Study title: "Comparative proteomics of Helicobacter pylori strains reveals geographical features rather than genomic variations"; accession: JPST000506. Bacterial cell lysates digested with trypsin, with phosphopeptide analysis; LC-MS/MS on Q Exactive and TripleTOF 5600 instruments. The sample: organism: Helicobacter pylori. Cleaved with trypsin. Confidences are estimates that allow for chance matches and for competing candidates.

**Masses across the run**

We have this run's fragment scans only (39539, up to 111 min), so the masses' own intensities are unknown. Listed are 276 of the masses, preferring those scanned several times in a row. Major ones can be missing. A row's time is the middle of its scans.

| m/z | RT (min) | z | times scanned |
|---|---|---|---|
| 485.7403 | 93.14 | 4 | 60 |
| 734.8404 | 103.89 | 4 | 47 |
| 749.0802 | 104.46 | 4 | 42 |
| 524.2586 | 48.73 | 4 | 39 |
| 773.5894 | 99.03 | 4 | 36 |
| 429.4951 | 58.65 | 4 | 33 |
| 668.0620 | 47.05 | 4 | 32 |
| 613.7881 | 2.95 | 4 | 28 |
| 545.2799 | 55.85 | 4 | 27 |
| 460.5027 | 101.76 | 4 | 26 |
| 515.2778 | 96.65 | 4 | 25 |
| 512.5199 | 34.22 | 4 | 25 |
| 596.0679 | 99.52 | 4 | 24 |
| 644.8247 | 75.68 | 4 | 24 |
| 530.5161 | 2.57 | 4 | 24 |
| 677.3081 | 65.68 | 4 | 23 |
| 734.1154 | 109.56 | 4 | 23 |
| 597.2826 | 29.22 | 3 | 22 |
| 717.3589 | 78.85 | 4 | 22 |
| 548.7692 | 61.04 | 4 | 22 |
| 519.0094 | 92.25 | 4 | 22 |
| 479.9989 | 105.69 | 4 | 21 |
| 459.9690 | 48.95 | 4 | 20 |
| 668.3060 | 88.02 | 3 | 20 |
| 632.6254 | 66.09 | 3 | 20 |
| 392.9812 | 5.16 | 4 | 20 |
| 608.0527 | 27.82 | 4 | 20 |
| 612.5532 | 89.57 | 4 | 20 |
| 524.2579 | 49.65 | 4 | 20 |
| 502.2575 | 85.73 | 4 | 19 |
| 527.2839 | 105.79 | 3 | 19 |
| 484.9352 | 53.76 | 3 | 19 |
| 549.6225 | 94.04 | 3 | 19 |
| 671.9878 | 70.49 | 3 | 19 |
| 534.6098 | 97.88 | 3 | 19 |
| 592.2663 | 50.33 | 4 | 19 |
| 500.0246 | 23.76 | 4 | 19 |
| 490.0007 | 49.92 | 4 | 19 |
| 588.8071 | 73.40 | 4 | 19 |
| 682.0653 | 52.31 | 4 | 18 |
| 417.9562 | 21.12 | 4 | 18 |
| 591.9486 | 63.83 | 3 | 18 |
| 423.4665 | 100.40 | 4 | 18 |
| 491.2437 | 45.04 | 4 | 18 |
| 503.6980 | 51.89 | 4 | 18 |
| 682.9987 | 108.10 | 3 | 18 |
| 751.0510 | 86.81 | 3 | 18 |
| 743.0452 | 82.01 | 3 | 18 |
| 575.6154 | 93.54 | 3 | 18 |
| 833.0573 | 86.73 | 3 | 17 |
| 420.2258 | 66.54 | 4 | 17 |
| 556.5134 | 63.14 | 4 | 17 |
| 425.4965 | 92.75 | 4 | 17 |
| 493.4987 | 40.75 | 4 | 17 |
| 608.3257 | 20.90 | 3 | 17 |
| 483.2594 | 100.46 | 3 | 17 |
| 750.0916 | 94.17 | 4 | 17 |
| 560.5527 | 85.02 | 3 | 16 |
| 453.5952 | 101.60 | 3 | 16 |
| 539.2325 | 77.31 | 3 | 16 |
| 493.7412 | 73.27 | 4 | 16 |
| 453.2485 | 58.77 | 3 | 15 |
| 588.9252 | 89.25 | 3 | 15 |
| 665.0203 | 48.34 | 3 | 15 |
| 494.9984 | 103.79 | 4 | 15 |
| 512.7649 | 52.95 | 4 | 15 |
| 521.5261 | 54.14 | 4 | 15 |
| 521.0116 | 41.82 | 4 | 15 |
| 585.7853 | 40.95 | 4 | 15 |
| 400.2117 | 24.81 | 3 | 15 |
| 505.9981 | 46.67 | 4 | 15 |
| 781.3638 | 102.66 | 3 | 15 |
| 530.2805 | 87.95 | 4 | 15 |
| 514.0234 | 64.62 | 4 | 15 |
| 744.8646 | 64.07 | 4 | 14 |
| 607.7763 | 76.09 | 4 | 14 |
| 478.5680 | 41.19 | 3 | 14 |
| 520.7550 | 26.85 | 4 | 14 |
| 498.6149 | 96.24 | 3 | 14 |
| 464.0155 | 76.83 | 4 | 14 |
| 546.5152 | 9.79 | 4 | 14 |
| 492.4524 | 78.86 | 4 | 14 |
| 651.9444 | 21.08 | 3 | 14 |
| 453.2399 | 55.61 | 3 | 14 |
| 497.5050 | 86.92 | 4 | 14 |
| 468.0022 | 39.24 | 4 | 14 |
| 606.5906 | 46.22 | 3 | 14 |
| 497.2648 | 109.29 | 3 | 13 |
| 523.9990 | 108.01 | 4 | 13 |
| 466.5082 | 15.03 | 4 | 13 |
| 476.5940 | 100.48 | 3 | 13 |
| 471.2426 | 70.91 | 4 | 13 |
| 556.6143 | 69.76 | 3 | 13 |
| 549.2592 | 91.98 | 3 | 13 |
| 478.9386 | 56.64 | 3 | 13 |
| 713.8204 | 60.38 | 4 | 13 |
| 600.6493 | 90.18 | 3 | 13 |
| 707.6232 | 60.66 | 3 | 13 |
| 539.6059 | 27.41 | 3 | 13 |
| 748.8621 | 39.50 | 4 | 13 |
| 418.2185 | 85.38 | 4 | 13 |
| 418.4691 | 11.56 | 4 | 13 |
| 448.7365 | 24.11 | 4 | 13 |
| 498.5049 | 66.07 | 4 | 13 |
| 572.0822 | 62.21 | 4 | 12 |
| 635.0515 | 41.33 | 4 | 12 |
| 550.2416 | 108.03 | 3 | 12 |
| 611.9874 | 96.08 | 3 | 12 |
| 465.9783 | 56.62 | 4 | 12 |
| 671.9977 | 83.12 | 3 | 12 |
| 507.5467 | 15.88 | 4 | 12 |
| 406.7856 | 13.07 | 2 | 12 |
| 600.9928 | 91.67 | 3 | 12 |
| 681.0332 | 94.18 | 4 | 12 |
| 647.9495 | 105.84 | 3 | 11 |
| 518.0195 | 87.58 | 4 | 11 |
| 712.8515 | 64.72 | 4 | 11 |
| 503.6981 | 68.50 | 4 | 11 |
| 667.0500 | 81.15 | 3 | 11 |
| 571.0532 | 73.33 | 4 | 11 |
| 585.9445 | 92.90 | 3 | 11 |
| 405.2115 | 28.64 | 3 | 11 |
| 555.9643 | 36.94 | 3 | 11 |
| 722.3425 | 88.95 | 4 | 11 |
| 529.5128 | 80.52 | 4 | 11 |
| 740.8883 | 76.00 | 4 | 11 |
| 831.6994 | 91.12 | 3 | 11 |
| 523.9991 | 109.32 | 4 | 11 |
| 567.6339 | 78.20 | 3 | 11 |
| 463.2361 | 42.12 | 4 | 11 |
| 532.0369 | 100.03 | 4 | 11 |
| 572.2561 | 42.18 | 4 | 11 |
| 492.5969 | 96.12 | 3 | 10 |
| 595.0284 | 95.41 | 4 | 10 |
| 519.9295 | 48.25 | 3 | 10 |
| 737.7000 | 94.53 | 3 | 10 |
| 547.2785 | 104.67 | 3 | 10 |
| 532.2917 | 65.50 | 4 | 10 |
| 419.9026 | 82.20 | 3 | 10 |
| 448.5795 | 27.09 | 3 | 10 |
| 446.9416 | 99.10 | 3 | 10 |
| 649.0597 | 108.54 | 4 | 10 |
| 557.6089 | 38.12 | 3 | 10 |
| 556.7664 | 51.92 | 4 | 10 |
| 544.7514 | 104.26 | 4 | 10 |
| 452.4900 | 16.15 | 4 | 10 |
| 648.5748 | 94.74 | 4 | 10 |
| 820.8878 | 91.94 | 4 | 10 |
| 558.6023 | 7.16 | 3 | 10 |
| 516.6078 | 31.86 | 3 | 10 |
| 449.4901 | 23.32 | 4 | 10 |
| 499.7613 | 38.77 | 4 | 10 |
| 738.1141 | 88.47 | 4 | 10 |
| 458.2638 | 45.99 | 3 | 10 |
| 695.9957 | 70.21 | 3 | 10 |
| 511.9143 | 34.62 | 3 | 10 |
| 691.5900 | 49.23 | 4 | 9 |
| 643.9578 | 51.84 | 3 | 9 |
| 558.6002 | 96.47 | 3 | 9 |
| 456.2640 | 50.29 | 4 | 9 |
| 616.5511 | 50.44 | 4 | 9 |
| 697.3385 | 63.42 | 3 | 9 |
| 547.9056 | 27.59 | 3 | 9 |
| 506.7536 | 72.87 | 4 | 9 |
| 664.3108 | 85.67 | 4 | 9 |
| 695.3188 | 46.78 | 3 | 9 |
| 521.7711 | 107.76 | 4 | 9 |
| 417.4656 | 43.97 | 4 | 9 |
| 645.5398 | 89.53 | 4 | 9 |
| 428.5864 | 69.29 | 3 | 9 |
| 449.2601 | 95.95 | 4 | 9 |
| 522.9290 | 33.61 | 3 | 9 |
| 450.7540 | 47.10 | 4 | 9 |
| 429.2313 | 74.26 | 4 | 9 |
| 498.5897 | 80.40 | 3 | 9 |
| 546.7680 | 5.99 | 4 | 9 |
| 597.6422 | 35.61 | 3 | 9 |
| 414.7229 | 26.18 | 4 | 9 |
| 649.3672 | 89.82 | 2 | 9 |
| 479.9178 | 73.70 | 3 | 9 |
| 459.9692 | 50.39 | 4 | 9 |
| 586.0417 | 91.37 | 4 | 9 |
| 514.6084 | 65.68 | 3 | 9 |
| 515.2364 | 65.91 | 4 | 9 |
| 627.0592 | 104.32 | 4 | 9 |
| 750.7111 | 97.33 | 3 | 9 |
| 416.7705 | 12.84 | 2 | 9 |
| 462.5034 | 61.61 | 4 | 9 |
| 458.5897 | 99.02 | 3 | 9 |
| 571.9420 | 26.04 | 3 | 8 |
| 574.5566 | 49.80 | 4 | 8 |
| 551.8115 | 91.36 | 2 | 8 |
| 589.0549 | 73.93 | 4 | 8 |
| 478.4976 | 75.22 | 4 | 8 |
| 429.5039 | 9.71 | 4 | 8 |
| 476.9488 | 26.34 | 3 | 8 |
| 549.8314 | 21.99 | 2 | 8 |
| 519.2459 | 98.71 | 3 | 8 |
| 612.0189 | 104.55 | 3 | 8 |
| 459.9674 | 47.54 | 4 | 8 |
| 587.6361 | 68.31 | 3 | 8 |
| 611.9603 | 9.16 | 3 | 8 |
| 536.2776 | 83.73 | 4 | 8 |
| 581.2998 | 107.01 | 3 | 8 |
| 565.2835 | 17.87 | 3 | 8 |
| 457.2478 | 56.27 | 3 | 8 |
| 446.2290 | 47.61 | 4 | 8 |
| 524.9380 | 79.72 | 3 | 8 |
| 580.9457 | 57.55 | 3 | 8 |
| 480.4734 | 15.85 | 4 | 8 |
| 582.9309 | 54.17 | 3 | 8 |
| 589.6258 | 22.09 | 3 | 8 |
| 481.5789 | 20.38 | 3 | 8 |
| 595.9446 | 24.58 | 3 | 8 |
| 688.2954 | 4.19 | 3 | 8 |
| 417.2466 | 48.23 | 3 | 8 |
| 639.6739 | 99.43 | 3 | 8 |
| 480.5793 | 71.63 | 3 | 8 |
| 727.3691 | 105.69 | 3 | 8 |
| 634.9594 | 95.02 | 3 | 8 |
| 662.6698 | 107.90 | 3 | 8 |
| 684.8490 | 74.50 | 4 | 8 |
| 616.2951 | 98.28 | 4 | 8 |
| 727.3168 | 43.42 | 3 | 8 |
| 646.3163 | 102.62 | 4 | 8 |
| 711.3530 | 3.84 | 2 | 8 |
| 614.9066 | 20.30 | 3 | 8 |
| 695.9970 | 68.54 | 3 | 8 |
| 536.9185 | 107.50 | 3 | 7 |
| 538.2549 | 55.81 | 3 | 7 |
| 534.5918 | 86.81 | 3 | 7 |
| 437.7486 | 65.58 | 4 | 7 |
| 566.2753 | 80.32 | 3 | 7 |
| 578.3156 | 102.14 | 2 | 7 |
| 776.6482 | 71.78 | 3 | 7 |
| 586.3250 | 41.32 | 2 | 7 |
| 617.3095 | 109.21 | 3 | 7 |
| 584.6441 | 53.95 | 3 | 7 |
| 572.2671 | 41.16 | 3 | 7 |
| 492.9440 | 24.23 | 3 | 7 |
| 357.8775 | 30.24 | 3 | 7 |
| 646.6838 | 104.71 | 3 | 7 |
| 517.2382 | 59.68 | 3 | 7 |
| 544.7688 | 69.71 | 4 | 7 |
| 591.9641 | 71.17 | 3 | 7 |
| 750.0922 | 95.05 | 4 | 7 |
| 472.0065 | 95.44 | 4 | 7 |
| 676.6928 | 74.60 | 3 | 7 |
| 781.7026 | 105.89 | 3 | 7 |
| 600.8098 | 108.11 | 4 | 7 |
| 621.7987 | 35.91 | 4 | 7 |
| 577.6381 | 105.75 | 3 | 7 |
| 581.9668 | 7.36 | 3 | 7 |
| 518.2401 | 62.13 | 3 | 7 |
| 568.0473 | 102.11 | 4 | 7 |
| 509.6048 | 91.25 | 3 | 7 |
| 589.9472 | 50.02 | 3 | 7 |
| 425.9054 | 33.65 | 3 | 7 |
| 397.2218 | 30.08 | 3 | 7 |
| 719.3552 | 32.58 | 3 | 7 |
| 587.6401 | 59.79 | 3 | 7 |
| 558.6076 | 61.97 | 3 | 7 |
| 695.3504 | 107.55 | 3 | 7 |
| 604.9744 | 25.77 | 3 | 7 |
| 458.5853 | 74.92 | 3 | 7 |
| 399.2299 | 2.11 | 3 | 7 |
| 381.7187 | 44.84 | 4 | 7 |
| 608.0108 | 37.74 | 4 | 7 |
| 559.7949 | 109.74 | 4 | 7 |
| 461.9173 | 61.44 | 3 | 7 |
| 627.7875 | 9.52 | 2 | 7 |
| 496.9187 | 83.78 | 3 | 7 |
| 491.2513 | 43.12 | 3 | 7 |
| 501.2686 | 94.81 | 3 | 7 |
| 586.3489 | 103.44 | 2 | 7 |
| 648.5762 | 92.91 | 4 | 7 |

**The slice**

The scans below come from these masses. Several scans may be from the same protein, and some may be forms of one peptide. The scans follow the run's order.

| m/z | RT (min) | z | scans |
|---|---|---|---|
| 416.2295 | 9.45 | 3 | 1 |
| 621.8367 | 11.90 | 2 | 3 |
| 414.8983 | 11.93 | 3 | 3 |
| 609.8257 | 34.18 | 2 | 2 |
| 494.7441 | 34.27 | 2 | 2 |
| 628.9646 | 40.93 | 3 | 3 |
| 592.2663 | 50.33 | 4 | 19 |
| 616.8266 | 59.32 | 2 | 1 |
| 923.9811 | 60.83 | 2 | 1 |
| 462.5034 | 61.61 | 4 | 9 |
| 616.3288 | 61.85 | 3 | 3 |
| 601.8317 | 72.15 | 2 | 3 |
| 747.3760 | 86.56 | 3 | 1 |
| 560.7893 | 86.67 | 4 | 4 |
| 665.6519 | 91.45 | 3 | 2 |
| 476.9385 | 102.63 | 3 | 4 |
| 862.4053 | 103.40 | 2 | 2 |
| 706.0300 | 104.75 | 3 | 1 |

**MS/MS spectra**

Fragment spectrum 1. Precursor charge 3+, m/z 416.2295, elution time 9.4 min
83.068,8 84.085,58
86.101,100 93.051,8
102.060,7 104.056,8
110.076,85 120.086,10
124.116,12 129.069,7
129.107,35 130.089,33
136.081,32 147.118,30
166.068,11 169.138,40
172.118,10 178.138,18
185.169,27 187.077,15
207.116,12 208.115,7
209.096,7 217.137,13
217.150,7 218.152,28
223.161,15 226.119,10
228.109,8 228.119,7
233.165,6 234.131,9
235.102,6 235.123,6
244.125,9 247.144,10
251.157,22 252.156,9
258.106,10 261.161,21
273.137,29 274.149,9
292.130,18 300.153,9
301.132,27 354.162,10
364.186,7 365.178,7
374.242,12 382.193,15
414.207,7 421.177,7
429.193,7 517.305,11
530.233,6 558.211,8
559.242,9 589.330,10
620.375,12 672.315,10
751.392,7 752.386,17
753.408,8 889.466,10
Suggested sequence: SMLEGVELLGAK
Certainty: 60%
Other candidates: LMLHYAGELAK picked at isotope +1 (prob. 20%)
The evidence is split between these peptides.
From: a variant or close relative of Carbamoyl phosphate synthase large chain (carB, O25577), if the peptide is right
Ions assigned for the leading candidate:
130.09 → y1-NH3
147.12 → y1
218.15 → y2

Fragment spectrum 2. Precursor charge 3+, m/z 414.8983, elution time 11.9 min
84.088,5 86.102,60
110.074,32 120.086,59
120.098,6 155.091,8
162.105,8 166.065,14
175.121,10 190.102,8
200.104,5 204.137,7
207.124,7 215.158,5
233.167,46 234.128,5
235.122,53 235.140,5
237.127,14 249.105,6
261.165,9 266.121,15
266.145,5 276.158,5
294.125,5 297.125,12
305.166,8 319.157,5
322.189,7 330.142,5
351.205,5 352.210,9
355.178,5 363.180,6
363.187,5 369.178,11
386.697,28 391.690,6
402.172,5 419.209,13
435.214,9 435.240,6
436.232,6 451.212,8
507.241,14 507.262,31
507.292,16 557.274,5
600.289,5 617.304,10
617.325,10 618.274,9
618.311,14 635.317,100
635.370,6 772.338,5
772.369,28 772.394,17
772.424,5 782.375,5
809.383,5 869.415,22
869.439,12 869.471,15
Suggested sequence: LFIPHQANFR
Certainty: 99%
From: Beta-ketoacyl-[acyl-carrier-protein] synthase III (fabH, O24994)
Ions assigned:
175.12 → y1
233.17 → a2
261.17 → b2
305.17 → y2-NH3
322.19 → y2
363.18 → internal PHQ
386.70 → y6++
419.21 → y3-NH3
435.21 → y7++
436.23 → y3
451.21 → internal HQAN
507.26 → y4
618.31 → y5-NH3
635.32 → y5
772.39 → y6
869.44 → y7

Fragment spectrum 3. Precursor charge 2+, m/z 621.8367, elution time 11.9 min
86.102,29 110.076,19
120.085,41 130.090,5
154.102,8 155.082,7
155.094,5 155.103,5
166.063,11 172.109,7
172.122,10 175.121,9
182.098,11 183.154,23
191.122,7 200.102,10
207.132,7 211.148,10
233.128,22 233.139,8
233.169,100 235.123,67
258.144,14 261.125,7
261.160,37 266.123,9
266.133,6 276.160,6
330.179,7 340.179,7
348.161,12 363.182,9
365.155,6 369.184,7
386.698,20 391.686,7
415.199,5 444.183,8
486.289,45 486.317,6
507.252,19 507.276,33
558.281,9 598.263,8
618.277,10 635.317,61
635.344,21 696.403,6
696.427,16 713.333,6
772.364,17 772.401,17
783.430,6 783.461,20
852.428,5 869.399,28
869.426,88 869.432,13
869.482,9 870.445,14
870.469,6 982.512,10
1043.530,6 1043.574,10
Same neutral mass as scan 2, in a different charge state and at about the same time. Shared peaks include that scan's b2, y1, y5, y6, y6++ and y7.
Suggested sequence: LFIPHQANFR
Certainty: 99%
From: Beta-ketoacyl-[acyl-carrier-protein] synthase III (fabH, O24994)
Ions assigned:
175.12 → y1
233.17 → a2
261.16 → b2
363.18 → internal PHQ
386.70 → y6++
507.28 → y4
618.28 → y5-NH3
635.32 → y5
772.40 → y6
852.43 → y7-NH3
869.43 → y7
870.45 → y7 M+1
982.51 → y8
Another precursor seems to contribute: QAPYSPLPIEK, 2+, precursor 621.84. Ions: b2 200.10, y2 276.16, y4 486.29, y6 696.43, y7 783.46, y9 1043.57

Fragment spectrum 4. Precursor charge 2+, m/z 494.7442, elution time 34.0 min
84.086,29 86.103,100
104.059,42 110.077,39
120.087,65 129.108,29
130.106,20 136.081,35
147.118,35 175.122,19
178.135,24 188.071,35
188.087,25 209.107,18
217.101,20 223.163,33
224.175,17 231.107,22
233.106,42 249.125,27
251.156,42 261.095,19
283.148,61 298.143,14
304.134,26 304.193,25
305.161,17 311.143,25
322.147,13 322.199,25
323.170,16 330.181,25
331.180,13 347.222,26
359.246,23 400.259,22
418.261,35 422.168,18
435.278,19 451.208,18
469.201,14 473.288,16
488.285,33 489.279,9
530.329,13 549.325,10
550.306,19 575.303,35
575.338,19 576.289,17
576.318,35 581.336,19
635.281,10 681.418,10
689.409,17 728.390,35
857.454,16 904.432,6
Suggested sequence: MEFYASLK
Certainty: 90%
From: Beta-ketoacyl-[acyl-carrier-protein] synthase III (fabH, O24994)
Ions assigned:
147.12 → y1
233.11 → a2
261.10 → b2
347.22 → y3
400.26 → y4-H2O
418.26 → y4
581.34 → y5
728.39 → y6
857.45 → y7

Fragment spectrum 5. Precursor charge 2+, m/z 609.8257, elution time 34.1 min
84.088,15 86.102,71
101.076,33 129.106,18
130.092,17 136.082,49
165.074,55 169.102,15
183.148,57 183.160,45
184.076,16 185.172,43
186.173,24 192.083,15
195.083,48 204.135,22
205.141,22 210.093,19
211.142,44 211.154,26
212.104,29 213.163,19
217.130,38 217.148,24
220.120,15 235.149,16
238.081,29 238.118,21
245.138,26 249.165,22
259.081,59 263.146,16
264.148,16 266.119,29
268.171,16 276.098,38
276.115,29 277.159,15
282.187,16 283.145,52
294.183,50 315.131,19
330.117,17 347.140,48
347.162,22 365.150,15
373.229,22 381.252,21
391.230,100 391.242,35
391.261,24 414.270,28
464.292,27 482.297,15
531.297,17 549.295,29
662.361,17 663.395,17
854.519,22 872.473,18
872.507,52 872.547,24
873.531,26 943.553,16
Suggested sequence: M(ox)QAPIIGTPFK
Certainty: 99%
From: Carbamoyl phosphate synthase large chain (carB, O25577)
Ions assigned:
212.10 → b2-CH4SO
259.08 → b2-NH3
276.10 → b2
277.16 → y2-NH3
294.18 → y2
330.12 → b3-NH3
347.14 → b3
381.25 → internal PIIG
391.23 → y3
482.30 → internal PIIGT
531.30 → y5-H2O
549.30 → y5
662.36 → y6
854.52 → y8-H2O
872.51 → y8
943.55 → y9

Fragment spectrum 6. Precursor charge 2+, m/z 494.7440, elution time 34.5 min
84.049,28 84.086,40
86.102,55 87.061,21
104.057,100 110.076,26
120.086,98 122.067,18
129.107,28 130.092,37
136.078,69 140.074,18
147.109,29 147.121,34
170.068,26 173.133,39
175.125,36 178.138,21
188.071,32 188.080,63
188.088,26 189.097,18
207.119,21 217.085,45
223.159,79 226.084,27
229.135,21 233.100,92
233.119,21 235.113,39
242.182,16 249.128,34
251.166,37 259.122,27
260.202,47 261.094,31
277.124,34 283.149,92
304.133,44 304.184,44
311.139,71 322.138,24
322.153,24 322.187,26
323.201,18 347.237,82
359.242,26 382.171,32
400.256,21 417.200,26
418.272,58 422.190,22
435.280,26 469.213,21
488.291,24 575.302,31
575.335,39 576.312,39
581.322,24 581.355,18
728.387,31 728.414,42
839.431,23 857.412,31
Same precursor as scan 4. Shared peaks include scan 4's b2, y4, y5 and y6.
Suggested sequence: MEFYASLK
Certainty: 99%
From: Beta-ketoacyl-[acyl-carrier-protein] synthase III (fabH, O24994)
Ions assigned:
136.08 → imm(Y)
147.11 → y1
233.10 → a2
242.18 → y2-H2O
260.20 → y2
261.09 → b2
304.13 → internal YAS-H2O
322.14 → internal YAS
347.24 → y3
382.17 → internal FYA
400.26 → y4-H2O
418.27 → y4
469.21 → internal FYAS
581.32 → y5
728.39 → y6
839.43 → y7-H2O
857.41 → y7

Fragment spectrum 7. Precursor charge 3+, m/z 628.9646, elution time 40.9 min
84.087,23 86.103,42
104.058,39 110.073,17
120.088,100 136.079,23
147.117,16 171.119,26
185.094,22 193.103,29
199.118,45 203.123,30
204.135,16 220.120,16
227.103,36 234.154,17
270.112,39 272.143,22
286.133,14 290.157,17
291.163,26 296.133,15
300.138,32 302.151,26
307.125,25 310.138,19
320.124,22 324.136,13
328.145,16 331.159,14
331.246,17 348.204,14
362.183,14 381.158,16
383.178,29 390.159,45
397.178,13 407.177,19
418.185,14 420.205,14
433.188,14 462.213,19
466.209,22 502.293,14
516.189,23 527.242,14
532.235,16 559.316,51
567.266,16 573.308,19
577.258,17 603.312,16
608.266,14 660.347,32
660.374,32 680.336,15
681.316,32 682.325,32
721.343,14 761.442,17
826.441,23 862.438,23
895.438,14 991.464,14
Suggested sequence: IGMMGYGSPETTTGGNALK
Certainty: 99%
From: Protein RecA (recA, P42445)
Ions assigned:
136.08 → imm(Y)
147.12 → y1
171.12 → b2
302.15 → b3
331.25 → y3
433.19 → b4
502.29 → y5
559.32 → y6
660.37 → y7
761.44 → y8
862.44 → y9

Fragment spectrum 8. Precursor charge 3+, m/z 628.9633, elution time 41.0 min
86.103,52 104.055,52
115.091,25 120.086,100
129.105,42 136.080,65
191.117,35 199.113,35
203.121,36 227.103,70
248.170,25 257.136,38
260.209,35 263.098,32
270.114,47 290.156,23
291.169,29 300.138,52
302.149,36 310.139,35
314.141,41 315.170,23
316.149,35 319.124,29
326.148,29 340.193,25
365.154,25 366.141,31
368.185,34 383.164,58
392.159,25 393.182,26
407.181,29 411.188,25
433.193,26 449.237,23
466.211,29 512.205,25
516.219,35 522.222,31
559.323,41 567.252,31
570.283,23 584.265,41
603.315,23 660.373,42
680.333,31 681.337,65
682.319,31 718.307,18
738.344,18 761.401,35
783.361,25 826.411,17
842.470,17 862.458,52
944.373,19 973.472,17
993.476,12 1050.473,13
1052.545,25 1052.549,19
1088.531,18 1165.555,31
The same precursor as scan 7 and at about the same time. Shared peaks include that scan's b3, b4, y6 and y7.
Suggested sequence: IGMMGYGSPETTTGGNALK
Certainty: 90%
From: Protein RecA (recA, P42445)
Ions assigned:
104.06 → imm(M)
302.15 → b3
433.19 → b4
559.32 → y6
660.37 → y7
718.31 → y15-NH3++
761.40 → y8
783.36 → y16-H2O++
862.46 → y9
973.47 → y10-H2O
1088.53 → y11

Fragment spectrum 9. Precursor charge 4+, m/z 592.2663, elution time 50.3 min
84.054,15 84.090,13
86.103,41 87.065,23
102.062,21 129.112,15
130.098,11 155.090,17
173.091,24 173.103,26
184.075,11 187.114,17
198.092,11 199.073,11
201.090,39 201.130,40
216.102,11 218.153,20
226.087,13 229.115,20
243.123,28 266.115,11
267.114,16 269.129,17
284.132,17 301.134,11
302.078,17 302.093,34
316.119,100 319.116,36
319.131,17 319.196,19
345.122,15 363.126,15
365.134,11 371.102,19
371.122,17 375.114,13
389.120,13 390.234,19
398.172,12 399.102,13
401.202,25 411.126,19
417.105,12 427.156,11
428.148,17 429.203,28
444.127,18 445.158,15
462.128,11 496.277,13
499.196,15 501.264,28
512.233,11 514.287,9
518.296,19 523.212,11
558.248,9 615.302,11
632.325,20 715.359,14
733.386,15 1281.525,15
Suggested sequence: unidentified

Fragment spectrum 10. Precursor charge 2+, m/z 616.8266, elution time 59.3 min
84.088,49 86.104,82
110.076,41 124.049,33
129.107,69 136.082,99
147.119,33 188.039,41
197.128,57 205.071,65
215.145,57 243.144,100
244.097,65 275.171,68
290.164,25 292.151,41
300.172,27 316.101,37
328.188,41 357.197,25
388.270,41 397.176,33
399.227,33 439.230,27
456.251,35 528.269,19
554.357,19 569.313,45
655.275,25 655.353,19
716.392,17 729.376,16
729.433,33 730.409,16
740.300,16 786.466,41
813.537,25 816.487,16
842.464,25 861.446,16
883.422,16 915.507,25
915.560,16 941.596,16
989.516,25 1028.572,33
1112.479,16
Suggested sequence: GM(ox)LEGVELLGAK
Certainty: 99%
From: Carbamoyl phosphate synthase large chain (carB, O25577)
Ions assigned:
205.07 → b2
275.17 → y3
290.16 → a3
388.27 → y4
729.43 → y7
786.47 → y8
915.51 → y9
1028.57 → y10

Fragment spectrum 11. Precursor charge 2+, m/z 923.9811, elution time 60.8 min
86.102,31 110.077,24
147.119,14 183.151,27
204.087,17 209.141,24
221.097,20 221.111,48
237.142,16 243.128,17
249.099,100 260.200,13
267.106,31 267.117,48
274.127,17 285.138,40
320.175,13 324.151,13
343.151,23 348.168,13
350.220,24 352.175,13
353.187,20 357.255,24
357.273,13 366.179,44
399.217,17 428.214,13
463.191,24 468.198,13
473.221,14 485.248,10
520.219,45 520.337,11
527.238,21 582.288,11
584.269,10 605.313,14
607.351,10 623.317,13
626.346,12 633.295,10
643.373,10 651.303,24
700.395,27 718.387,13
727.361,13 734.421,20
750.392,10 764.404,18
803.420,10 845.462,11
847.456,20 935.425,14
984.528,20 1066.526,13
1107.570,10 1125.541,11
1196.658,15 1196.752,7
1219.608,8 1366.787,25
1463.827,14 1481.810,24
Suggested sequence: EHVDGIIVHFGGQTPLK
Certainty: 99%
From: a variant or close relative of Carbamoyl phosphate synthase large chain (carB, O25577)
Ions assigned:
249.10 → b2-H2O
260.20 → y2
267.11 → b2
285.14 → internal HF
348.17 → b3-H2O
350.22 → internal IVH
357.26 → y3
366.18 → b3
399.22 → internal DGII
463.19 → b4-H2O
520.22 → b5-H2O
623.32 → a6
626.35 → y6-NH3
633.30 → b6-H2O
643.37 → y6
651.30 → b6
700.40 → y7
764.40 → b7
845.46 → b8-H2O
847.46 → y8
984.53 → y9
1066.53 → y10-NH3
1196.66 → y11
1366.79 → y13
1463.83 → y14-H2O
1481.81 → y14

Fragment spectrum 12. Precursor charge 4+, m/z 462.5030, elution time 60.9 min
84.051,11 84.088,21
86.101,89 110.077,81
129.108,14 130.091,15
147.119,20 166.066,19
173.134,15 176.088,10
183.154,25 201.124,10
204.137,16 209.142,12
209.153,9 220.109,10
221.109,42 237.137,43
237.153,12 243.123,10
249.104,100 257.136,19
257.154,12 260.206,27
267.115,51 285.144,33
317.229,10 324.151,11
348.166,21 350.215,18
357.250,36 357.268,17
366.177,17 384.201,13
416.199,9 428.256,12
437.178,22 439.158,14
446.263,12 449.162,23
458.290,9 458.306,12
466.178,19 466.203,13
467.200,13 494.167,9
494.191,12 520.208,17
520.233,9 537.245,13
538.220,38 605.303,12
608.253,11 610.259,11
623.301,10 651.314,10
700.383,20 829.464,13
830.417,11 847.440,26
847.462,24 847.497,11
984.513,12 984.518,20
The same neutral mass as scan 11, in a different charge state and at about the same time. Shared peaks include that scan's b3, b6, y2, y3, y7, y8 and y9.
Suggested sequence: EHVDGIIVHFGGQTPLK
Certainty: 99%
From: a variant or close relative of Carbamoyl phosphate synthase large chain (carB, O25577)
Ions assigned:
130.09 → y1-NH3
249.10 → b2-H2O
260.21 → y2
267.12 → b2
348.17 → b3-H2O
350.22 → internal IVH
357.25 → y3
366.18 → b3
384.20 → internal VHF
458.29 → y4
520.21 → b5-H2O
538.22 → b5
651.31 → b6
700.38 → y7
829.46 → y8-H2O
830.42 → y8-NH3
847.46 → y8
984.52 → y9

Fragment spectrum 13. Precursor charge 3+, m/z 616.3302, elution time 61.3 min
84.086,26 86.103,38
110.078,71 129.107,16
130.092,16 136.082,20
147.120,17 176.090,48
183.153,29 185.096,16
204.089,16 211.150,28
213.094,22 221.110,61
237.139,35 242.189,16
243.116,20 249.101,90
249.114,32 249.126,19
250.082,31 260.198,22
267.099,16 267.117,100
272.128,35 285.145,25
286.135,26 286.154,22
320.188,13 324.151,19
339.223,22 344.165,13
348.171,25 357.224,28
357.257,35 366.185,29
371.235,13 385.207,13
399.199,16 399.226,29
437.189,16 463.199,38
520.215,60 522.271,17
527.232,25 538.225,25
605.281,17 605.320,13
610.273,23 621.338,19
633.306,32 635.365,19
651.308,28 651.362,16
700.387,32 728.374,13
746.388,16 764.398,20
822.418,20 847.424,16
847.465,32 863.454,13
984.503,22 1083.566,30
Same neutral mass as scan 12, in a different charge state and at about the same time. The peaks in common include scan 12's b2, b3, b5, b6, y3, y7, y8 and y9.
Suggested sequence: EHVDGIIVHFGGQTPLK
Certainty: 99%
From: a variant or close relative of Carbamoyl phosphate synthase large chain (carB, O25577)
Ions assigned:
242.19 → y2-H2O
249.10 → b2-H2O
260.20 → y2
267.12 → b2
272.13 → internal VDG
286.14 → internal DGI
348.17 → b3-H2O
357.26 → y3
366.19 → b3
385.21 → internal VDGI
399.23 → internal DGII
463.20 → b4-H2O
520.22 → b5-H2O
538.23 → b5
633.31 → b6-H2O
651.31 → b6
700.39 → y7
746.39 → b7-H2O
764.40 → b7
847.47 → y8
863.45 → b8
984.50 → y9
1083.57 → y10

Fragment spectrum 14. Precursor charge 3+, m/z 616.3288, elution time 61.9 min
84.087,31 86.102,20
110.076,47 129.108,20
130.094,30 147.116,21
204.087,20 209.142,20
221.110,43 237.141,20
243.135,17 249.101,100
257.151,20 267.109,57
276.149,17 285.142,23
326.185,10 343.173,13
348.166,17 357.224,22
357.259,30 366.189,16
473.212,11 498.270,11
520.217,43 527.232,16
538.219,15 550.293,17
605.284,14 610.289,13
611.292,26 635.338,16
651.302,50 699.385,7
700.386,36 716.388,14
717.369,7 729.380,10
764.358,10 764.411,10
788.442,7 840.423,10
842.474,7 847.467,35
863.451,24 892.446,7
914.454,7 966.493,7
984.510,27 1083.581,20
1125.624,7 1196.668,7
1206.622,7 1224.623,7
Same precursor as scan 13. Recurring here: scan 13's b6, b7, b8, y3, y7, y8, y9 and y10.
Suggested sequence: EHVDGIIVHFGGQTPLK
Certainty: 99%
From: a variant or close relative of Carbamoyl phosphate synthase large chain (carB, O25577)
Ions assigned:
147.12 → y1
249.10 → b2-H2O
267.11 → b2
348.17 → b3-H2O
357.26 → y3
366.19 → b3
520.22 → b5-H2O
538.22 → b5
651.30 → b6
700.39 → y7
764.41 → b7
847.47 → y8
863.45 → b8
966.49 → y9-H2O
984.51 → y9
1083.58 → y10
1196.67 → y11

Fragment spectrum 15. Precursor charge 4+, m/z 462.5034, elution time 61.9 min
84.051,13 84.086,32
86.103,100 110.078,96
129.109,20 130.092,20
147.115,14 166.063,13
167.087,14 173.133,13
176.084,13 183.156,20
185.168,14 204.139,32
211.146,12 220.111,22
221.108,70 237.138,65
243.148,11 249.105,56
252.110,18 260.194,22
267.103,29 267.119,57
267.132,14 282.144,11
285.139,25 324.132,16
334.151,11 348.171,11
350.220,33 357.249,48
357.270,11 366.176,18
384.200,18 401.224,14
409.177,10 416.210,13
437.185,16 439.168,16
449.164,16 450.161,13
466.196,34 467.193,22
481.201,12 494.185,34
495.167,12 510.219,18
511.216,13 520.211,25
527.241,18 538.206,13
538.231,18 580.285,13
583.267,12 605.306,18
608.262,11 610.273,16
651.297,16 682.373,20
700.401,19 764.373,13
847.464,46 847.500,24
The same precursor as scan 12. Recurring here: scan 12's b3, b5, y3 and y8.
Suggested sequence: EHVDGIIVHFGGQTPLK
Certainty: 99%
From: a variant or close relative of Carbamoyl phosphate synthase large chain (carB, O25577)
Ions assigned:
147.12 → y1
249.11 → b2-H2O
260.19 → y2
267.10 → b2
348.17 → b3-H2O
350.22 → internal IVH
357.25 → y3
366.18 → b3
384.20 → internal VHF
409.18 → internal HVDG
481.20 → b4
520.21 → b5-H2O
538.23 → b5
651.30 → b6
682.37 → y7-H2O
700.40 → y7
764.37 → b7
847.46 → y8

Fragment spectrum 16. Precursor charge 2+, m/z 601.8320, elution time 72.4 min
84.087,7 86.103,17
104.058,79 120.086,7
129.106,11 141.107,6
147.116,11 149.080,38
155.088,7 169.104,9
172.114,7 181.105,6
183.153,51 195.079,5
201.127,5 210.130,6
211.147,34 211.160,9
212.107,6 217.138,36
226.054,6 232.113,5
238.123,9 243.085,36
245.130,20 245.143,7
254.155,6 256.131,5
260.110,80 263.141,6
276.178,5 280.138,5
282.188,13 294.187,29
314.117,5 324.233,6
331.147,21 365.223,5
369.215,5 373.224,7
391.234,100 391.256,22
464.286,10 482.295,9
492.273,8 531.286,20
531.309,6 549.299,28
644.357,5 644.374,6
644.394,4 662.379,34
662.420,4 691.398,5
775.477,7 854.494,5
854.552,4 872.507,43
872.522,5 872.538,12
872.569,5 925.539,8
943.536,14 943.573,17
Against scan 5, the neutral mass is about 15.99 Da lighter. The peaks in common include scan 5's y2, y3, y5, y8 and y9. Shifted by that mass: scan 5's b2 to 260.11, b3 to 331.15.
Suggested sequence: MQAPIIGTPFK
Certainty: 99%
From: Carbamoyl phosphate synthase large chain (carB, O25577)
Ions assigned:
129.11 → y1-H2O
147.12 → y1
183.15 → internal PI-CO
211.15 → internal PI
217.14 → internal PF-CO
232.11 → a2
238.12 → internal GTP-H2O
243.09 → b2-NH3
245.13 → internal PF
256.13 → internal GTP
260.11 → b2
282.19 → internal API
294.19 → y2
314.12 → b3-NH3
324.23 → internal PII
331.15 → b3
369.22 → internal IGTP
373.22 → y3-H2O
391.23 → y3
482.30 → internal PIIGT
492.27 → y4
531.29 → y5-H2O
549.30 → y5
644.37 → y6-H2O
662.38 → y6
775.48 → y7
854.49 → y8-H2O
872.52 → y8
925.54 → y9-H2O
943.57 → y9

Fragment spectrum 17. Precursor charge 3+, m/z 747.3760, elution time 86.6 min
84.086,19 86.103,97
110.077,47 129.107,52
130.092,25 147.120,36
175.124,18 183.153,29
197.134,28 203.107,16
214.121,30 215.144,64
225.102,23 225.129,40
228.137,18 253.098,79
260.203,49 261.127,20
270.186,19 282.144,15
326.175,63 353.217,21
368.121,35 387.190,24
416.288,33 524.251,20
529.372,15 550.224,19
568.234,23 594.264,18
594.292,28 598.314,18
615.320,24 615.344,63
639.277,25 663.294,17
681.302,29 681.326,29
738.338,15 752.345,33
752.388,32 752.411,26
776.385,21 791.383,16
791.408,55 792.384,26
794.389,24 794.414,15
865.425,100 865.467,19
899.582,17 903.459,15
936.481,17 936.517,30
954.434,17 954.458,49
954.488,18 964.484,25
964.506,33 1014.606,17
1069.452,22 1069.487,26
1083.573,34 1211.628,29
Suggested sequence: EIGVDTGGSNVQFAIHPETLR
Certainty: 90%
From: Carbamoyl phosphate synthase large chain (carB, O25577)
Ions assigned:
175.12 → y1
215.14 → a2
225.13 → b2-H2O
270.19 → y2-H2O
282.14 → b3-H2O
598.31 → y5-NH3
615.32 → b6
615.34 → y5
752.41 → y6
776.39 → y14-NH3++
865.47 → y7
936.52 → y8
1083.57 → y9
1211.63 → y10
Another precursor seems to contribute: ILDHDSIAVIGVIK, 2+, precursor 746.93. Ions: y4 416.29, y5 529.37, b5 594.29, b6 681.33, b7 794.39, b8 865.43, y9 899.58, b9 964.51, y10 1014.61

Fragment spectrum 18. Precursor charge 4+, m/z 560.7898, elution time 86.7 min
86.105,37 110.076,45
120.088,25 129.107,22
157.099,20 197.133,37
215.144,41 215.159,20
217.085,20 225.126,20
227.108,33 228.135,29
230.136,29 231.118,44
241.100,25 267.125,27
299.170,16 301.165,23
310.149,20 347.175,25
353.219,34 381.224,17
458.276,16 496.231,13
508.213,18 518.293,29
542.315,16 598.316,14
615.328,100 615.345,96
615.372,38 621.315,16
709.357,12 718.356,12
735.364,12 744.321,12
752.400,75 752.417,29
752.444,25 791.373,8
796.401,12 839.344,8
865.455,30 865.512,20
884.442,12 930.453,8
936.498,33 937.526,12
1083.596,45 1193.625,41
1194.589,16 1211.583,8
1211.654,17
Same neutral mass as scan 17, at another charge and at about the same time. The peaks in common include that scan's y5, y6, y8, y9 and y10.
Suggested sequence: EIGVDTGGSNVQFAIHPETLR
Certainty: 90%
From: Carbamoyl phosphate synthase large chain (carB, O25577)
Ions assigned:
215.14 → a2
225.13 → b2-H2O
299.17 → y5-H2O++
347.18 → internal QFA
381.22 → b4-H2O
496.23 → b5-H2O
518.29 → y4
542.32 → y9++
598.32 → y5-NH3
615.35 → y5
735.36 → y6-NH3
752.40 → y6
865.51 → y7
930.45 → b10
936.50 → y8
1083.60 → y9
1193.63 → y10-H2O
1194.59 → y10-NH3
1211.65 → y10

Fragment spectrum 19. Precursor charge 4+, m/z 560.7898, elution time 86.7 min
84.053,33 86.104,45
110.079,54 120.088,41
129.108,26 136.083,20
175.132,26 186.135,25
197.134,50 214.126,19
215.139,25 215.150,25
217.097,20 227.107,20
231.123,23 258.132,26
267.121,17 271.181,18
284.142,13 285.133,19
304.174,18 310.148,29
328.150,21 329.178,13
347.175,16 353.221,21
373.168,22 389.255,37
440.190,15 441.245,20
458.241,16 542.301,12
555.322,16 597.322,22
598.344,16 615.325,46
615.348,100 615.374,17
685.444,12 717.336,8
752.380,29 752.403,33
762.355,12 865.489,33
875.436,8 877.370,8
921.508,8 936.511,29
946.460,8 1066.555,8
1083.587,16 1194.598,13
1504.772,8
Same precursor as scan 18 and at about the same time. Shared peaks include that scan's y5, y6, y8, y9 and y9++.
Suggested sequence: EIGVDTGGSNVQFAIHPETLR
Certainty: 90%
From: Carbamoyl phosphate synthase large chain (carB, O25577)
Ions assigned:
215.14 → a2
271.18 → y2-NH3
328.15 → internal PET
347.18 → internal QFA
373.17 → internal GVDT
389.26 → y3
542.30 → y9++
597.32 → y5-H2O
615.35 → y5
752.40 → y6
865.49 → y7
936.51 → y8
1066.56 → y9-NH3
1083.59 → y9

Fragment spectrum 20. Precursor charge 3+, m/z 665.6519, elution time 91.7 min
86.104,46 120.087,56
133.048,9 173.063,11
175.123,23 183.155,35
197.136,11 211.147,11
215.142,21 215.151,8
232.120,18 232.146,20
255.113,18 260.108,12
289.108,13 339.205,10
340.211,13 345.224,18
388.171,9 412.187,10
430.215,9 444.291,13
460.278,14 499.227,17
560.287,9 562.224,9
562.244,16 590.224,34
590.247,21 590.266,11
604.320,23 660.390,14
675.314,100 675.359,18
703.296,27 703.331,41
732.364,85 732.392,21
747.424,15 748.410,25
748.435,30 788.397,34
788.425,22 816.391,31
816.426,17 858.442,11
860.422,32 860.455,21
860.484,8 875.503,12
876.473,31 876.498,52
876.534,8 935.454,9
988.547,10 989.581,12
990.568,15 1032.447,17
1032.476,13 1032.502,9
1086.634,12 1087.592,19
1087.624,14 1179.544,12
Suggested sequence: DRGTC(cam)ILFGDGAGAC(cam)VIGR
Certainty: 99%
From: Beta-ketoacyl-[acyl-carrier-protein] synthase III (fabH, O24994)
Ions assigned:
175.12 → y1
232.15 → y2
255.11 → b2-NH3
345.22 → y3
388.17 → internal GAC(cam)V
412.19 → b4-H2O
430.22 → b4
444.29 → y4
562.24 → a5
590.22 → b5
590.27 → y12++
604.32 → y5
675.31 → a6
675.36 → y6
703.33 → b6
732.39 → y7
788.40 → a7
816.39 → b7
860.46 → y9
1032.48 → y11
1179.54 → y12

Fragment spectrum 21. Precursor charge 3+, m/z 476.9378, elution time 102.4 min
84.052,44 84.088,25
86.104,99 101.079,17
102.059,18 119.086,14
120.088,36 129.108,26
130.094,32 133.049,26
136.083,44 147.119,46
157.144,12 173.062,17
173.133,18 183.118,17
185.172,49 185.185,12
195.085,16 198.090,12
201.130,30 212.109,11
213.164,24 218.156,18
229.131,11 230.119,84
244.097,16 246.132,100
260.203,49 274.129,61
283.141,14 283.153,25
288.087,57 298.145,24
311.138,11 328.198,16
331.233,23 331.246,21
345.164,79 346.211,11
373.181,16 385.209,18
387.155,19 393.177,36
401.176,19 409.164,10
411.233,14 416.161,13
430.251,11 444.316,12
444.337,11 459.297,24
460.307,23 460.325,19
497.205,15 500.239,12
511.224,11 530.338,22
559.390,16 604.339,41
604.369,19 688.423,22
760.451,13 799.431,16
Suggested sequence: LVN(deam)GDLQEVSLLK
Certainty: 85%
From: a variant or close relative of Thiol peroxidase (tpx, O25151)
Ions assigned:
102.06 → imm(E)
147.12 → y1
185.17 → a2
213.16 → b2
260.20 → y2
328.20 → b3
385.21 → b4
460.31 → y4
500.24 → b5
559.39 → y5
688.42 → y6
799.43 → y7-NH3

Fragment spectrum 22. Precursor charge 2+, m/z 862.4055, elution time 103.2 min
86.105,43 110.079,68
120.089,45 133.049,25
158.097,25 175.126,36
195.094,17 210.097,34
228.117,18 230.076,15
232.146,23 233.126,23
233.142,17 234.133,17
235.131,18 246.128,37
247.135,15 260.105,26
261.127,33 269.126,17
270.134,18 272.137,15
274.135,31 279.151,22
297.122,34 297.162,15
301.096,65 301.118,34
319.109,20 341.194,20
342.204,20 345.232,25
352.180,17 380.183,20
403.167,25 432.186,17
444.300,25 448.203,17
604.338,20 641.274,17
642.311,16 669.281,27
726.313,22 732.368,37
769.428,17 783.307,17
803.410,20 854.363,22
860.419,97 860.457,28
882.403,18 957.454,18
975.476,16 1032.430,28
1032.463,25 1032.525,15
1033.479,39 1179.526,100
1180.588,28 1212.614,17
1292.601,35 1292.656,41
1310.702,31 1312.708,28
Compared with scan 20, this peptide measures about 271.14 Da lighter. The peaks in common include scan 20's y1, y2, y3, y4, y9, y11 and y12. Moved by the same mass: that scan's b6 to 432.19 (b4 here).
Suggested sequence: GTC(cam)ILFGDGAGAC(cam)VIGR
Certainty: 99%
From: Beta-ketoacyl-[acyl-carrier-protein] synthase III (fabH, O24994)
Ions assigned:
158.10 → y1-NH3
175.13 → y1
230.08 → internal GDG
232.15 → y2
301.10 → b3-H2O
301.12 → internal GDGA
319.11 → b3
345.23 → y3
432.19 → b4
444.30 → y4
604.34 → y5
732.37 → y7
803.41 → y8
860.46 → y9
957.45 → y10-H2O
975.48 → y10
1032.46 → y11
1179.53 → y12
1292.66 → y13

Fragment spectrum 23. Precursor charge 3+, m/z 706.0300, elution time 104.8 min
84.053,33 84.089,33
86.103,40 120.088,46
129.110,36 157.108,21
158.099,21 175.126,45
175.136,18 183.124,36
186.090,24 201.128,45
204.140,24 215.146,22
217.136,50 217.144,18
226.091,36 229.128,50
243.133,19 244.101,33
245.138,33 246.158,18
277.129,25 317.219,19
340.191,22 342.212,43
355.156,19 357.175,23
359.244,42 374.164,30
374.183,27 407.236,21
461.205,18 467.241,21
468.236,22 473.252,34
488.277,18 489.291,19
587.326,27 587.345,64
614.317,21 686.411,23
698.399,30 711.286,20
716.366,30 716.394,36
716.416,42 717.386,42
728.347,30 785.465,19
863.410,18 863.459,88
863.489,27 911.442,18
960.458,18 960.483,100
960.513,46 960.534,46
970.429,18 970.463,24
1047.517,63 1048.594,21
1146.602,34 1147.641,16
Suggested sequence: IKENENLEVSPFEVELAR
Certainty: 99%
From: Carbamoyl phosphate synthase large chain (carB, O25577)
Ions assigned:
129.11 → imm(R)
157.11 → y1-H2O
229.13 → y2-NH3
243.13 → b4++
246.16 → y2
342.21 → y3-NH3
357.18 → internal ENL
359.24 → y3
374.16 → internal PFE
461.21 → internal SPFE
467.24 → b4-H2O
468.24 → b4-NH3
488.28 → y4
587.35 → y5
614.32 → b5
698.40 → y6-H2O
716.39 → y6
728.35 → b6
863.46 → y7
960.51 → y8
970.46 → b8
1047.52 → y9
1146.60 → y10

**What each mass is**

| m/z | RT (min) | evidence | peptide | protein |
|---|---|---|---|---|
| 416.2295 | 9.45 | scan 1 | SMLEGVELLGAK (uncertain) | a variant or close relative of carB, if the peptide is right |
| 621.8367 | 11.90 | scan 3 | LFIPHQANFR | fabH |
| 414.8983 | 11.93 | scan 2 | LFIPHQANFR | fabH |
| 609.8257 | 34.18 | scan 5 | M(ox)QAPIIGTPFK | carB |
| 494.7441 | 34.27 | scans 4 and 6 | MEFYASLK | fabH |
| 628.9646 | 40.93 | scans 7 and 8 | IGMMGYGSPETTTGGNALK | recA |
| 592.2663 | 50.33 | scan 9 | unknown | - |
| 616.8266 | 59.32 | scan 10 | GM(ox)LEGVELLGAK | carB |
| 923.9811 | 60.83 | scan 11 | EHVDGIIVHFGGQTPLK | a variant or close relative of carB |
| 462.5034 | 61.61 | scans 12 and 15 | EHVDGIIVHFGGQTPLK | a variant or close relative of carB |
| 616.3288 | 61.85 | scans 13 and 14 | EHVDGIIVHFGGQTPLK | a variant or close relative of carB |
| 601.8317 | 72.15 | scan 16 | MQAPIIGTPFK | carB |
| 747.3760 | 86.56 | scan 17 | EIGVDTGGSNVQFAIHPETLR | carB |
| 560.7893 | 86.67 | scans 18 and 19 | EIGVDTGGSNVQFAIHPETLR | carB |
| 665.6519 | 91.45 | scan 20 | DRGTC(cam)ILFGDGAGAC(cam)VIGR | fabH |
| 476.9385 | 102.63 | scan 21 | LVN(deam)GDLQEVSLLK | a variant or close relative of tpx |
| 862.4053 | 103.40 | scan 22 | GTC(cam)ILFGDGAGAC(cam)VIGR | fabH |
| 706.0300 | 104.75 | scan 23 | IKENENLEVSPFEVELAR | carB |

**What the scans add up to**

- Scans 2, 3, 4, 6, 20 and 22: 4 peptides of Beta-ketoacyl-[acyl-carrier-protein] synthase III (fabH, O24994). These scans cover residues 1-8, 153-171 and 251-260 of its 331 residues.
- Scans 5, 10, 11, 12, 13, 14, 15, 16, 17, 18, 19 and 23: 5 peptides of Carbamoyl phosphate synthase large chain (carB, O25577) or of its close relatives. Scan 1 may belong here too.